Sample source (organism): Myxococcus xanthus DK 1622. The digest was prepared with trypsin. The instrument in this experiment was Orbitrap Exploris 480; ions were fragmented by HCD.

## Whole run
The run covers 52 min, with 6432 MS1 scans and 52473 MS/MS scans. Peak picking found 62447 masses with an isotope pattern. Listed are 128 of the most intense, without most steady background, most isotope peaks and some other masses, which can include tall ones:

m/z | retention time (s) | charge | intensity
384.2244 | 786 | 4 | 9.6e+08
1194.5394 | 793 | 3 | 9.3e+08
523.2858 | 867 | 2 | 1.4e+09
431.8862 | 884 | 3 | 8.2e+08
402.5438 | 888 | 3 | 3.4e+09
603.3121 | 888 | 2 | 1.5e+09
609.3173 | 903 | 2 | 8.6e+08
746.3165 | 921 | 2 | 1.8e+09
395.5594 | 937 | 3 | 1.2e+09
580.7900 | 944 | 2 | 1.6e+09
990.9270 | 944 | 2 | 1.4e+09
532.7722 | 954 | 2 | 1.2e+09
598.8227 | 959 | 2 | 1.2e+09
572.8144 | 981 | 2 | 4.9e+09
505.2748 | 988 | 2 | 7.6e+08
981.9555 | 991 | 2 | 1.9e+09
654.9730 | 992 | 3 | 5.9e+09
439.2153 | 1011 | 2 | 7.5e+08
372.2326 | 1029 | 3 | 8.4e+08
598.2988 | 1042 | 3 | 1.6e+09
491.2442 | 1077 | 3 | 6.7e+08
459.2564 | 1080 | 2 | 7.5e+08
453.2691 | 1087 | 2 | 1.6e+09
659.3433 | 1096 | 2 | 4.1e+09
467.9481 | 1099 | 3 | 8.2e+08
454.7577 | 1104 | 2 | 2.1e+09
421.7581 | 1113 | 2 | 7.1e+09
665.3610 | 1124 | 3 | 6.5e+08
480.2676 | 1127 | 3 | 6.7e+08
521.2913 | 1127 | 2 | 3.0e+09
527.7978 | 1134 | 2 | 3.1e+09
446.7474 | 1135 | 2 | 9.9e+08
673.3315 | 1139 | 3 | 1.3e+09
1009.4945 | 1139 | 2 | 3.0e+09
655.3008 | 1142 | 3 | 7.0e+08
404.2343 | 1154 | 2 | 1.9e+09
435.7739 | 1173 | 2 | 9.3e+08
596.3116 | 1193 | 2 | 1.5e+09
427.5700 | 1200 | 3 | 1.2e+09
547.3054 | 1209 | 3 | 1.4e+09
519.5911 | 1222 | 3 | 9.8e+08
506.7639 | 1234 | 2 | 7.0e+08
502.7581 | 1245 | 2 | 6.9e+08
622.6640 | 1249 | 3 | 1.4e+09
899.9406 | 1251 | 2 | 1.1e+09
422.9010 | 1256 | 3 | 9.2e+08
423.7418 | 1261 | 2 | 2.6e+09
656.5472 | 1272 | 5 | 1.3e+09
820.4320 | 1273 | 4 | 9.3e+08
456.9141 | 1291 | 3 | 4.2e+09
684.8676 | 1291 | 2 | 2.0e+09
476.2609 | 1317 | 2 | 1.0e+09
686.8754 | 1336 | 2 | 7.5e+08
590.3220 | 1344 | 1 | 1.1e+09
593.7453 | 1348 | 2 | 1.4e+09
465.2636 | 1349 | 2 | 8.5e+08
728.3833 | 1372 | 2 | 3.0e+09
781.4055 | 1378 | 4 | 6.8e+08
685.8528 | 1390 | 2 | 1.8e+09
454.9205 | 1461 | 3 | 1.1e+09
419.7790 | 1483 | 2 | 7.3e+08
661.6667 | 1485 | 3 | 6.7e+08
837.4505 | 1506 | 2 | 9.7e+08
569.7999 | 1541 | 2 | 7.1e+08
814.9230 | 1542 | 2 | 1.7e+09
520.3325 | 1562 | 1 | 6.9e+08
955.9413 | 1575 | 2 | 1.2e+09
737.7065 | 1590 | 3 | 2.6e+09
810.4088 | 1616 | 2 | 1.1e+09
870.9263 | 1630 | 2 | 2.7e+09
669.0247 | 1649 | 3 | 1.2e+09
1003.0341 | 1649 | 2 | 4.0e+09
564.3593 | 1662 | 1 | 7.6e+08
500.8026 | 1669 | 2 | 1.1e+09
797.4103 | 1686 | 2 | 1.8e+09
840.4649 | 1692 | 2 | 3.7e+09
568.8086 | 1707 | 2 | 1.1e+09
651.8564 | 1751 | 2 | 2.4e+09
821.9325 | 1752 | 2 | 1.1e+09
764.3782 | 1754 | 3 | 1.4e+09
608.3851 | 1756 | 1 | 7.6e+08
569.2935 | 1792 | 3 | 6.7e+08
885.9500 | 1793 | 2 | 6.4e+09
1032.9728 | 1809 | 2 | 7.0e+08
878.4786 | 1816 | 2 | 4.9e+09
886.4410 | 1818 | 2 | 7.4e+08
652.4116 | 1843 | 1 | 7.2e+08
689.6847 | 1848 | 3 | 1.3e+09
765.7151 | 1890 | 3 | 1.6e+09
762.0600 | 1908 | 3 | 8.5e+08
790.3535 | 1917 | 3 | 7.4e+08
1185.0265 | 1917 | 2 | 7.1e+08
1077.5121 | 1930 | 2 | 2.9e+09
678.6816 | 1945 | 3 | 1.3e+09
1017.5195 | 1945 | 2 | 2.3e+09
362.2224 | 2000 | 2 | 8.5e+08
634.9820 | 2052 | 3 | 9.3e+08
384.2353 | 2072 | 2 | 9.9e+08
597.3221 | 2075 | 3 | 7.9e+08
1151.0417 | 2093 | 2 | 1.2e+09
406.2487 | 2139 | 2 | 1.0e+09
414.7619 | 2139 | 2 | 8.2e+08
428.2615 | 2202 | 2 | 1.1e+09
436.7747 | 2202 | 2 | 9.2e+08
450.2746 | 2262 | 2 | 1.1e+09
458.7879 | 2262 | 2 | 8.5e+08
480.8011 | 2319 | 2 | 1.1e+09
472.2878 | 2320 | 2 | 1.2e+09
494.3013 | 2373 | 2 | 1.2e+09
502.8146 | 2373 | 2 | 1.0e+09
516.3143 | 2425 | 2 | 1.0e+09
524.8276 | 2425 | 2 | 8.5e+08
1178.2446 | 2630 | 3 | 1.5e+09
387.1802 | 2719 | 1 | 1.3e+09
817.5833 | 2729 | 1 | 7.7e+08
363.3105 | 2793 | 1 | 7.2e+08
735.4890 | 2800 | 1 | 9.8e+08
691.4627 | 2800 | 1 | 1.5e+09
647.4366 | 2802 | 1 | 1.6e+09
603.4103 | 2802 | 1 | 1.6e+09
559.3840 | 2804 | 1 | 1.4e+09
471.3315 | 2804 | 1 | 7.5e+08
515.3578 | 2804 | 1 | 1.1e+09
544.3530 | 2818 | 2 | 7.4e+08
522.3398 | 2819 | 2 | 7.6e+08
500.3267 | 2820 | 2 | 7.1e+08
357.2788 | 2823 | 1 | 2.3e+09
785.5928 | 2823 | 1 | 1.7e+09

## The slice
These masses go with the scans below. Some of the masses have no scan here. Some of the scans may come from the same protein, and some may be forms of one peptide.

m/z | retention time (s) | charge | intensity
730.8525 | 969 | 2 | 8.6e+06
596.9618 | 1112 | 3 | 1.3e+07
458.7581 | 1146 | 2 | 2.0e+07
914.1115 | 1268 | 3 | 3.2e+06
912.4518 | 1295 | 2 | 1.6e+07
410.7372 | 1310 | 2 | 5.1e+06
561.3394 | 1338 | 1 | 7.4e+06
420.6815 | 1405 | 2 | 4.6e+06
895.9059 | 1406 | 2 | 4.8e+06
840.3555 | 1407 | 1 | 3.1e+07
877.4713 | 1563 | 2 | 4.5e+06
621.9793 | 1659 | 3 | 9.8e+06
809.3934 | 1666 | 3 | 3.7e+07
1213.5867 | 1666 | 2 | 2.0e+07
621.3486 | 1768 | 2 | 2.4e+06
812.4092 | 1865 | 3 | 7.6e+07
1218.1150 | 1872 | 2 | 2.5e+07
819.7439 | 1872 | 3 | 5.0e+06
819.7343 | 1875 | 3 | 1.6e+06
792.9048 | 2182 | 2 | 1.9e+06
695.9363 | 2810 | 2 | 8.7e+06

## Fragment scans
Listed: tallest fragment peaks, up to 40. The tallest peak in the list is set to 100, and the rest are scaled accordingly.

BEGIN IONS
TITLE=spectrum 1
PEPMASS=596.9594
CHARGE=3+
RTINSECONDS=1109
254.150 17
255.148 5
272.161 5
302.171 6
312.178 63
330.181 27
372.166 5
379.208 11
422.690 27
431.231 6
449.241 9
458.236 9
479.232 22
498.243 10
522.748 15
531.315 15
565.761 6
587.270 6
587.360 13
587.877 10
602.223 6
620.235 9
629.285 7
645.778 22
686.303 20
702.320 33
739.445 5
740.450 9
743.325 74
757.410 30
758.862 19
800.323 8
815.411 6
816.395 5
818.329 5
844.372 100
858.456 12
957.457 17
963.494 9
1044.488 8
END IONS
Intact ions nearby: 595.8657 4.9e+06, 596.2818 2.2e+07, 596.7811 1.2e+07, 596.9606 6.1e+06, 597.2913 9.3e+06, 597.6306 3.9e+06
Assigned peaks: y5 at 531.315; y7 at 757.410; y7^2 at 379.208; y8 at 858.456; b6 at 620.235; b8 at 818.329; b6-18 at 602.223; b8-18 at 800.323
Rank 1: C[Carbamidomethyl]ETGATPTITPEPSTVK - 0.90
Protein: Uncharacterized protein (MXAN_7212, Q1CW98)
Probably co-isolated: FSITGGMADHR (2+), giving y2 at 312.178; b4 at 449.241; y4 at 498.243; y5 at 629.285; y6 at 686.303; y7 at 743.325; y8 at 844.372; y9 at 957.457; y10 at 1044.488

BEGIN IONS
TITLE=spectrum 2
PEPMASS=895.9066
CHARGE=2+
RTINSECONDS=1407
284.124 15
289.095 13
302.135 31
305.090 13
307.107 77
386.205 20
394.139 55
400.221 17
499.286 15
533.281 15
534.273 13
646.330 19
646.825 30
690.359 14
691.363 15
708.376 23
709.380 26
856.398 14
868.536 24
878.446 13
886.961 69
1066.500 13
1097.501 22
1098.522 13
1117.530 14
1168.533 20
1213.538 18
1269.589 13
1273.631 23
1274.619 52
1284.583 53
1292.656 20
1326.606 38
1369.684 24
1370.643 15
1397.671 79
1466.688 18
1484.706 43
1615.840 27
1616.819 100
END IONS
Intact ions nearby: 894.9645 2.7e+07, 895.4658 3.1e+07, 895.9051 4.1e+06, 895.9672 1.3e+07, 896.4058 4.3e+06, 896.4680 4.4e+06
Assigned peaks: y3 at 307.107; y4 at 394.139; y10 at 1097.501; y11 at 1168.533; y12 at 1269.589; y13 at 1326.606; b3 at 302.135; b11 at 1213.538; b12 at 1284.583; b13 at 1397.671; b14 at 1484.706; y3-18 at 289.095; b3-18 at 284.124; b14-18 at 1466.688; internal SC[Carbamidomethyl]G at 305.090
Rank 1: VSDYGTATRDFALSC[Carbamidomethyl]GA - 0.99
Protein: Uncharacterized protein (MXAN_7212, Q1CW98)

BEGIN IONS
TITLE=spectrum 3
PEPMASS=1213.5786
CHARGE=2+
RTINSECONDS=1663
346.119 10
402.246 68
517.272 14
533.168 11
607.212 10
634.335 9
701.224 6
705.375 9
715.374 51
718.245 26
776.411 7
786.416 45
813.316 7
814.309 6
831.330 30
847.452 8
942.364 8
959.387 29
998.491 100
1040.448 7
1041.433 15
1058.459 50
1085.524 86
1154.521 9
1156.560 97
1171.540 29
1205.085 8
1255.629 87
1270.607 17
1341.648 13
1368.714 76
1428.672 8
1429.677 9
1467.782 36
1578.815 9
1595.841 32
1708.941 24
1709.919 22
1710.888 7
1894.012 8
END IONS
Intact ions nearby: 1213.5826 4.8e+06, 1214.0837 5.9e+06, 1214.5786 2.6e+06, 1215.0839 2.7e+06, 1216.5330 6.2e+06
Assigned peaks: y4 at 402.246; y5 at 517.272; y7 at 715.374; y8 at 786.416; y10 at 998.491; y11 at 1085.524; y12 at 1156.560; y13 at 1255.629; y14 at 1368.714; y15 at 1467.782; y16 at 1595.841; y19 at 1894.012; b5 at 533.168; b7 at 718.245; b8 at 831.330; b9 at 959.387; b10 at 1058.459; b11 at 1171.540; b12 at 1270.607; b13 at 1341.648; b14 at 1428.672; y16-17 at 1578.815; b7-17 at 701.224; b8-18 at 813.316; b8-17 at 814.309; b9-17 at 942.364; b10-18 at 1040.448; b10-17 at 1041.433; b11-17 at 1154.521; internal C[Carbamidomethyl]GQ at 346.119; b14 M+1 at 1429.677
Rank 1: ADDAC[Carbamidomethyl]GQLQVIVASPDAPTN[Deamidated]GLGR - 0.98
Protein: Uncharacterized protein (MXAN_7212, Q1CW98)

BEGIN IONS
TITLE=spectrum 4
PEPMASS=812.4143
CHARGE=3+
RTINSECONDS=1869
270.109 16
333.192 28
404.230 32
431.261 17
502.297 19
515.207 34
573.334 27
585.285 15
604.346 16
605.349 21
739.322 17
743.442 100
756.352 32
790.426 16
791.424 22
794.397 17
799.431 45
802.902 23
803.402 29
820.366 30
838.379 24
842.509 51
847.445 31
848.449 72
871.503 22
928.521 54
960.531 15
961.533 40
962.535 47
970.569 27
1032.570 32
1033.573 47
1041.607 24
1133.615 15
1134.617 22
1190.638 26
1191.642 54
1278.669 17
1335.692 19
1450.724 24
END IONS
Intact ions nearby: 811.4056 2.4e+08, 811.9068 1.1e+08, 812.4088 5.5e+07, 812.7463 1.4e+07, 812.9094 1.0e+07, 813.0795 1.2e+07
Assigned peaks: y5 at 431.261; y6 at 502.297; y7 at 573.334; y9 at 743.442; y10 at 842.509; y11 at 970.569; y17^2 at 799.431; b8 at 838.379; y17-18^2 at 790.426; b8-18 at 820.366; internal PSNTD at 515.207
Rank 1: C[Carbamidomethyl]SFTVSGVPSNTDLQVGLAAGGGLK - 0.90
Protein: Uncharacterized protein (MXAN_7212, Q1CW98)

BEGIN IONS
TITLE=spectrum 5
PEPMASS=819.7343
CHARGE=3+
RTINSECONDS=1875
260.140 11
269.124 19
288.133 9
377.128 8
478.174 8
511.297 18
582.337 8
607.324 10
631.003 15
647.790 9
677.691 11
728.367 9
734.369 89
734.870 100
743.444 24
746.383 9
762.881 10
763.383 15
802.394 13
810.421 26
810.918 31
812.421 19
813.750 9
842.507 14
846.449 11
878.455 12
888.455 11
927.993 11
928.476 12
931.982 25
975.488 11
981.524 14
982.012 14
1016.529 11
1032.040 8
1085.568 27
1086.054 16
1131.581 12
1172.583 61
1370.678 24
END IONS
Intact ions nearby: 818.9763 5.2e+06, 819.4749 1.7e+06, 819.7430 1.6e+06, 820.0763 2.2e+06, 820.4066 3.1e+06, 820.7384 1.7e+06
Assigned peaks: y9 at 743.444; y10 at 842.507; y17^2 at 810.421; y20^2 at 931.982; y21^2 at 981.524; y22^2 at 1032.040; b3-18 at 377.128; b4-18 at 478.174; y17^2 M+1 at 810.918
Rank 1: C[Carbamidomethyl]SFTVSGVPSNTDLQVGLAAGGGLK and a sodium ion in place of a proton (+21.982 Da), position not fixed by the fragments - 0.40
Protein: Uncharacterized protein (MXAN_7212, Q1CW98), if the peptide is right

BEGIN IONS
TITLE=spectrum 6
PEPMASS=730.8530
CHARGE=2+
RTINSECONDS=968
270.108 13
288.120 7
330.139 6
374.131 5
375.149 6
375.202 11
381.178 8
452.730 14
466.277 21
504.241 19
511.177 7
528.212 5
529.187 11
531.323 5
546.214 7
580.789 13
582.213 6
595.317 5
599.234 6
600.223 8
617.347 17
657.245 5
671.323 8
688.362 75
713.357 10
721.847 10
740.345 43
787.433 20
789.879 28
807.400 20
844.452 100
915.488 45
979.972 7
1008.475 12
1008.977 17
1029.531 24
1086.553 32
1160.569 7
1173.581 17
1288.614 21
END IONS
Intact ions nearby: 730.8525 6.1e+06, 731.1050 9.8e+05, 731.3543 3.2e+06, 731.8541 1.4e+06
Assigned peaks: no assignments
Rank 1: no confident match

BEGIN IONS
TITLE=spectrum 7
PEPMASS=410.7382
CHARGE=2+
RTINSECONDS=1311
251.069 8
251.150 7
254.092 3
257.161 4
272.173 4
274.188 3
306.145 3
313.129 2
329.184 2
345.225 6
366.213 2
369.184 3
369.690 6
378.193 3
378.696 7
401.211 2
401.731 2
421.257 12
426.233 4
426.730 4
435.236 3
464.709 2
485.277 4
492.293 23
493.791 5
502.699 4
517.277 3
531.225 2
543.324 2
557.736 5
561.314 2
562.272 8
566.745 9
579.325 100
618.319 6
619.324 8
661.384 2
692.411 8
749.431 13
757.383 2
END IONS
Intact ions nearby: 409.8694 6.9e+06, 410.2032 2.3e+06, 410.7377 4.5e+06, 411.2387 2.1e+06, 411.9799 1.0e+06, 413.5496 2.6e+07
Assigned peaks: y2 at 274.188; y3 at 421.257; y4 at 492.293; y5 at 579.325; y6 at 692.411; y7 at 749.431; b4 at 329.184; y2-17 at 257.161; y5-18 at 561.314; y7-18^2 at 366.213; precursor-18^2 at 401.731; internal SAF at 306.145
Rank 1: AGISAFVR - 0.99
Protein: Response regulator (MXAN_6046, Q1CZJ2)

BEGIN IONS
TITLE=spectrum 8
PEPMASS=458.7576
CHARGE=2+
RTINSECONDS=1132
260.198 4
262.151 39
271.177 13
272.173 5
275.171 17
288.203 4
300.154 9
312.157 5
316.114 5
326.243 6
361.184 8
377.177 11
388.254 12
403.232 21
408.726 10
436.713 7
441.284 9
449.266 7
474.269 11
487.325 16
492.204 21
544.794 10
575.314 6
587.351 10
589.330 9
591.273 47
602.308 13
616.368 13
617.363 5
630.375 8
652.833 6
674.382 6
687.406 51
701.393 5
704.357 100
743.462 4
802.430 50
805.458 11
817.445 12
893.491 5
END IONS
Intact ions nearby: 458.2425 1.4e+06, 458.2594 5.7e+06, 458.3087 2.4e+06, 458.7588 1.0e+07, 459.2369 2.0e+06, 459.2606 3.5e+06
Assigned peaks: y2 at 262.151; y3 at 377.177; y4 at 492.204; y5 at 591.273; y6 at 704.357; y7 at 817.445; b3 at 326.243
Rank 1: VLLVDDSR - 0.99
Protein: Response regulator (MXAN_6046, Q1CZJ2)

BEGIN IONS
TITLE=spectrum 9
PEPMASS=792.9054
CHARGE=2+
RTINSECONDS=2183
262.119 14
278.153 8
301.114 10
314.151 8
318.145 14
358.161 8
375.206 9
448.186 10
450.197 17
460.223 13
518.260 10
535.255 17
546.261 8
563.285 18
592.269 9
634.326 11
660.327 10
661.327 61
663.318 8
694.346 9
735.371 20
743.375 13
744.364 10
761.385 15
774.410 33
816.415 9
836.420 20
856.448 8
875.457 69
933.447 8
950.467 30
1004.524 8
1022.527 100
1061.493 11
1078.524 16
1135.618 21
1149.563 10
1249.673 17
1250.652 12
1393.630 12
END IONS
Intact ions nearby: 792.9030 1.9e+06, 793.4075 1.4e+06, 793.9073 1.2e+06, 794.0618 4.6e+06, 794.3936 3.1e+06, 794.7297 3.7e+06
Assigned peaks: y6 at 661.327; y7 at 774.410; y8 at 875.457; y9 at 1022.527; y10 at 1135.618; b4 at 450.197; b5 at 563.285; y9-18 at 1004.524; b3-18 at 318.145; b5-17 at 546.261; b10-17 at 1078.524; internal FN at 262.119
Rank 1: TSFNLFTLGNLSDR - 0.90
Protein: Uncharacterized protein (MXAN_2426, Q1D9M7)

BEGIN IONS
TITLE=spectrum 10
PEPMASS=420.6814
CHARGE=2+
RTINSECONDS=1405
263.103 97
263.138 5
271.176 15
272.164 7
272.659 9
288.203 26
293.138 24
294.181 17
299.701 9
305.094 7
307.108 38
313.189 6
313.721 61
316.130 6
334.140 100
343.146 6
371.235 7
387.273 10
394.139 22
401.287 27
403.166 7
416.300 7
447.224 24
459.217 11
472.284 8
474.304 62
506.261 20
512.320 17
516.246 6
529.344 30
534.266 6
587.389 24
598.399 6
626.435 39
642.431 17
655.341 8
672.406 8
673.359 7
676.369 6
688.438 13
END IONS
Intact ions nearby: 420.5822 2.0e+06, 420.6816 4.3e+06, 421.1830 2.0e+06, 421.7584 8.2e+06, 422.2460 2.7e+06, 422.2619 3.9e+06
Relative to scan 2, the neutral mass is about 950.45 Da lighter. Recurring here: scan 2's y3 and y4. Moved by the same mass: that scan's b12 to 334.140 (b3 here), b13 to 447.224 (b4 here).
Assigned peaks: y3 at 307.108; y4 at 394.139; b2 at 263.103; b3 at 334.140; b4 at 447.224; b3-18 at 316.130; b5-18 at 516.246; internal SC[Carbamidomethyl]G at 305.094
Rank 1: DFALSC[Carbamidomethyl]GA - 0.99
Protein: Uncharacterized protein (MXAN_7212, Q1CW98)
Probably co-isolated: SKNELTLSVLR (3+), giving y2 at 288.203; y3 at 387.273; b4 at 459.217; y4 at 474.304; y5 at 587.389; y6 at 688.438

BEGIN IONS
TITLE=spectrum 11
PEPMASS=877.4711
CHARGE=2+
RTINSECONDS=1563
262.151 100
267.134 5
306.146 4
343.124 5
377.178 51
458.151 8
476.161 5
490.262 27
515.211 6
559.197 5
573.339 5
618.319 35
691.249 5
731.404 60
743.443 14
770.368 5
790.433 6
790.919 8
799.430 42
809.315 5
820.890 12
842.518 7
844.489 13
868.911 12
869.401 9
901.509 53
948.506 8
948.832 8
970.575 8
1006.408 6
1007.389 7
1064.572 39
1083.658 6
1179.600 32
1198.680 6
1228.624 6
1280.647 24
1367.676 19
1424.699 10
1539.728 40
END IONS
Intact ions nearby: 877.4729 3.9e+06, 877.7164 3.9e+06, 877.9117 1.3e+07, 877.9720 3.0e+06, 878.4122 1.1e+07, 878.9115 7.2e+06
Compared with scan 4, this peptide measures about 681.29 Da lighter. The peaks in common include that scan's y7, y9, y10, y11 and y17^2.
Assigned peaks: y7 at 573.339; y9 at 743.443; y10 at 842.518; y11 at 970.575; y12 at 1083.658; y13 at 1198.680; y17^2 at 799.430; y17-18^2 at 790.433; y17-17^2 at 790.919
Rank 1: GVPSNTDLQVGLAAGGGLK - 0.85
Protein: Uncharacterized protein (MXAN_7212, Q1CW98)

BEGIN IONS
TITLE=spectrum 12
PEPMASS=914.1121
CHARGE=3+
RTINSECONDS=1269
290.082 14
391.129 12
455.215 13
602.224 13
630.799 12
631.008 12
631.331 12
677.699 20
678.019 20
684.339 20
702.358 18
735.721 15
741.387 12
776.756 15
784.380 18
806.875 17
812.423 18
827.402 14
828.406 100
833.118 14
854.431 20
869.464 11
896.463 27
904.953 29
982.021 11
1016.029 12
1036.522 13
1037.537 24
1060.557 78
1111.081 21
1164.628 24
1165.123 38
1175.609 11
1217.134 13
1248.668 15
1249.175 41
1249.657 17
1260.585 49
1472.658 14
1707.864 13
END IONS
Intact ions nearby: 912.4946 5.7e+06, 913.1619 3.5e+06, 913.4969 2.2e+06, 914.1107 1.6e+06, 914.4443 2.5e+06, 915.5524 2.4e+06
Assigned peaks: y14^2 at 741.387; y16 at 1707.864; y16^2 at 854.431; y17^2 at 904.953; y20^2 at 1060.557; y21^2 at 1111.081; b2 at 290.082; b3 at 391.129; y13-17^2 at 684.339; y24-17^2 at 1217.134; b6-18 at 602.224
Rank 1: C[Carbamidomethyl]ETGATPTITPEPSTVKVSDYGTATR isolated at M+1 - 0.90
Protein: Uncharacterized protein (MXAN_7212, Q1CW98)

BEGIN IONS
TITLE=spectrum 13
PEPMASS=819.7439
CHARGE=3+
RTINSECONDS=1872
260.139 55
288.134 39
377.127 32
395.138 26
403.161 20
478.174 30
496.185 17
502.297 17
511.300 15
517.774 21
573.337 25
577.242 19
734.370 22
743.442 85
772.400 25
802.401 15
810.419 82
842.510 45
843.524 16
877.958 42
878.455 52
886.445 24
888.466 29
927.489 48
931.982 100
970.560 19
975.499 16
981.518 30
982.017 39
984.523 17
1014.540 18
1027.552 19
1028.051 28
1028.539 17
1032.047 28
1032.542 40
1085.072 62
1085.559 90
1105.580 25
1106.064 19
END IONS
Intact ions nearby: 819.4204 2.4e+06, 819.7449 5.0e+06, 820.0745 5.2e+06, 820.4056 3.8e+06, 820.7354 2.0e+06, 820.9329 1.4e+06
Assigned peaks: y6 at 502.297; y7 at 573.337; y9 at 743.442; y10 at 842.510; y11 at 970.560; y17^2 at 810.419; y19^2 at 888.466; y20^2 at 931.982; y21^2 at 981.518; y22^2 at 1032.047; y23^2 at 1105.580; b3 at 395.138; b4 at 496.185; b3-18 at 377.127; b4-18 at 478.174; b5-18 at 577.242; y21^2 M+1 at 982.017; y22^2 M+1 at 1032.542
Rank 1: C[Carbamidomethyl]SFTVSGVPSNTDLQVGLAAGGGLK + a sodium ion in place of a proton (+21.982 Da) (site open) - 0.40
Protein: Uncharacterized protein (MXAN_7212, Q1CW98), if the peptide is right

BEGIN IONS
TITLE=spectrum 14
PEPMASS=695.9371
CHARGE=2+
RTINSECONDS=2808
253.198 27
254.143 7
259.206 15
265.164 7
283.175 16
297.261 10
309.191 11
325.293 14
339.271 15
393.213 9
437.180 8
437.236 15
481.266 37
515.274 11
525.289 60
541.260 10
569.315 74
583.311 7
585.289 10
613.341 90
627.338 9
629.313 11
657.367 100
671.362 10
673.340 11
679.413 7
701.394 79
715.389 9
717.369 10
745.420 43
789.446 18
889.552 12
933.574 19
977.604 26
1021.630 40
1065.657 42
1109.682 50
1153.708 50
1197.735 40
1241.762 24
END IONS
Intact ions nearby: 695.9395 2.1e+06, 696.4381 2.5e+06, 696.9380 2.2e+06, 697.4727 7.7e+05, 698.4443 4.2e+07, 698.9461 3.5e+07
Assigned peaks: no assignments
Rank 1: no reliable match

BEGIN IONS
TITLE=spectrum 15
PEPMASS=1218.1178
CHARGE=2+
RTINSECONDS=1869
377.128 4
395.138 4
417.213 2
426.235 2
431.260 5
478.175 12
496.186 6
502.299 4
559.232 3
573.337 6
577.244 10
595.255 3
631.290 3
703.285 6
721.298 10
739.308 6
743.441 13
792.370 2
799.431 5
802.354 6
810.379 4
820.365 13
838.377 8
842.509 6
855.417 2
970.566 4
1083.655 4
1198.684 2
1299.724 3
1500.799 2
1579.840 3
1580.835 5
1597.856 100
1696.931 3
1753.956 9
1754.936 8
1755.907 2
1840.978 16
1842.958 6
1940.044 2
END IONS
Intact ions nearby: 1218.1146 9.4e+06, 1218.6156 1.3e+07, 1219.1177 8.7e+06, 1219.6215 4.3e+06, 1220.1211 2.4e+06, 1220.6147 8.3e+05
The same neutral mass as scan 4, at another charge and at about the same time. Shared peaks include scan 4's b8, y5, y6, y7, y9, y10, y11 and y17^2.
Assigned peaks: y5 at 431.260; y6 at 502.299; y7 at 573.337; y9 at 743.441; y10 at 842.509; y11 at 970.566; y12 at 1083.655; y13 at 1198.684; y14 at 1299.724; y16 at 1500.799; y17 at 1597.856; y17^2 at 799.431; y18 at 1696.931; y19 at 1753.956; y20 at 1840.978; y21 at 1940.044; b3 at 395.138; b4 at 496.186; b5 at 595.255; b7 at 739.308; b8 at 838.377; y17-18 at 1579.840; y17-17 at 1580.835; b3-18 at 377.128; b4-18 at 478.175; b5-18 at 577.244; b7-18 at 721.298; b8-18 at 820.365; a8 at 810.379
Rank 1: C[Carbamidomethyl]SFTVSGVPSNTDLQVGLAAGGGLK - 0.99
Protein: Uncharacterized protein (MXAN_7212, Q1CW98)

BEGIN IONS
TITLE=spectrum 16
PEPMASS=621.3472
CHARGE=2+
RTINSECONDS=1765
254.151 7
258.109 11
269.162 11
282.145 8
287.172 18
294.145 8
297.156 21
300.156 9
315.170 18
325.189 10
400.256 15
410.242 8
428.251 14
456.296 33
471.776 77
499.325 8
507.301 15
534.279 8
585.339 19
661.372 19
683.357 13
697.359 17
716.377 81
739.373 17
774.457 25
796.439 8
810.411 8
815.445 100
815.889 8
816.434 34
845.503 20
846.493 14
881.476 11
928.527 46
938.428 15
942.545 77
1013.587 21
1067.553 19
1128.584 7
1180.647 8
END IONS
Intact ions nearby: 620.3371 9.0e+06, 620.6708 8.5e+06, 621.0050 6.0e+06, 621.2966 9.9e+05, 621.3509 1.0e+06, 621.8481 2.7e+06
Assigned peaks: y5 at 661.372; y6 at 774.457; y7 at 845.503; y8 at 942.545; y8^2 at 471.776; y9 at 1013.587; y9^2 at 507.301; b3 at 300.156; b3-18 at 282.145; internal PALC[Carbamidomethyl]QL at 683.357
Rank 1: EVAPALC[Carbamidomethyl]QLIK - 0.99
Protein: Circularly permuted type 2 ATP-grasp protein (MXAN_3625, Q1D6B1)

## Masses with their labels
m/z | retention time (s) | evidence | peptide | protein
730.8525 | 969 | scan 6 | not assigned | -
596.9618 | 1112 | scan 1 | C[Carbamidomethyl]ETGATPTITPEPSTVK | Uncharacterized protein (Q1CW98)
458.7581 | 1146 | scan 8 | VLLVDDSR | Response regulator (Q1CZJ2)
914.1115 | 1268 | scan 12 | C[Carbamidomethyl]ETGATPTITPEPSTVKVSDYGTATR isolated at M+1 | Uncharacterized protein (Q1CW98)
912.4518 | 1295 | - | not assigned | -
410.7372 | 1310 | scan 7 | AGISAFVR | Response regulator (Q1CZJ2)
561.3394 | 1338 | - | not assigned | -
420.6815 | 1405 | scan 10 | DFALSC[Carbamidomethyl]GA | Uncharacterized protein (Q1CW98)
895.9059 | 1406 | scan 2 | VSDYGTATRDFALSC[Carbamidomethyl]GA | Uncharacterized protein (Q1CW98)
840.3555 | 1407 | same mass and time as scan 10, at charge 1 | DFALSC[Carbamidomethyl]GA | Uncharacterized protein (Q1CW98)
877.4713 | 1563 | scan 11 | GVPSNTDLQVGLAAGGGLK | Uncharacterized protein (Q1CW98)
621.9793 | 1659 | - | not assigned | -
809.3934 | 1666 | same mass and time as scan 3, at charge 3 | ADDAC[Carbamidomethyl]GQLQVIVASPDAPTN[Deamidated]GLGR | Uncharacterized protein (Q1CW98)
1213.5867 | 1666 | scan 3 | ADDAC[Carbamidomethyl]GQLQVIVASPDAPTN[Deamidated]GLGR | Uncharacterized protein (Q1CW98)
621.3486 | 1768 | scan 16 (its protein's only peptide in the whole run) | EVAPALC[Carbamidomethyl]QLIK | Circularly permuted type 2 ATP-grasp protein (Q1D6B1) (rests on one peptide)
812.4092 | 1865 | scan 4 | C[Carbamidomethyl]SFTVSGVPSNTDLQVGLAAGGGLK | Uncharacterized protein (Q1CW98)
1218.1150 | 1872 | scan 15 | C[Carbamidomethyl]SFTVSGVPSNTDLQVGLAAGGGLK | Uncharacterized protein (Q1CW98)
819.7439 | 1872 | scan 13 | C[Carbamidomethyl]SFTVSGVPSNTDLQVGLAAGGGLK and a sodium ion in place of a proton (+21.982 Da), position not fixed by the fragments (only a guess) | Uncharacterized protein (Q1CW98), if the peptide is right
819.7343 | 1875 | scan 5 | C[Carbamidomethyl]SFTVSGVPSNTDLQVGLAAGGGLK and a sodium ion in place of a proton (+21.982 Da), position not fixed by the fragments (only a guess) | Uncharacterized protein (Q1CW98), if the peptide is right
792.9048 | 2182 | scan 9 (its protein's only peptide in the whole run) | TSFNLFTLGNLSDR | Uncharacterized protein (Q1D9M7) (rests on one peptide)
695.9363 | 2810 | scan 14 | not assigned | -

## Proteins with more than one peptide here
- Scans 1, 2, 3, 4, 10, 11, 12 and 15: 7 peptides of Uncharacterized protein (MXAN_7212, Q1CW98). These scans cover residues 56-79 and 90-148 of its 148 residues. Scans 5 and 13 may belong here too.
- Scans 7 and 8: 2 peptides of Response regulator (MXAN_6046, Q1CZJ2). These scans cover residues 35-42 and 130-137 of its 158 residues.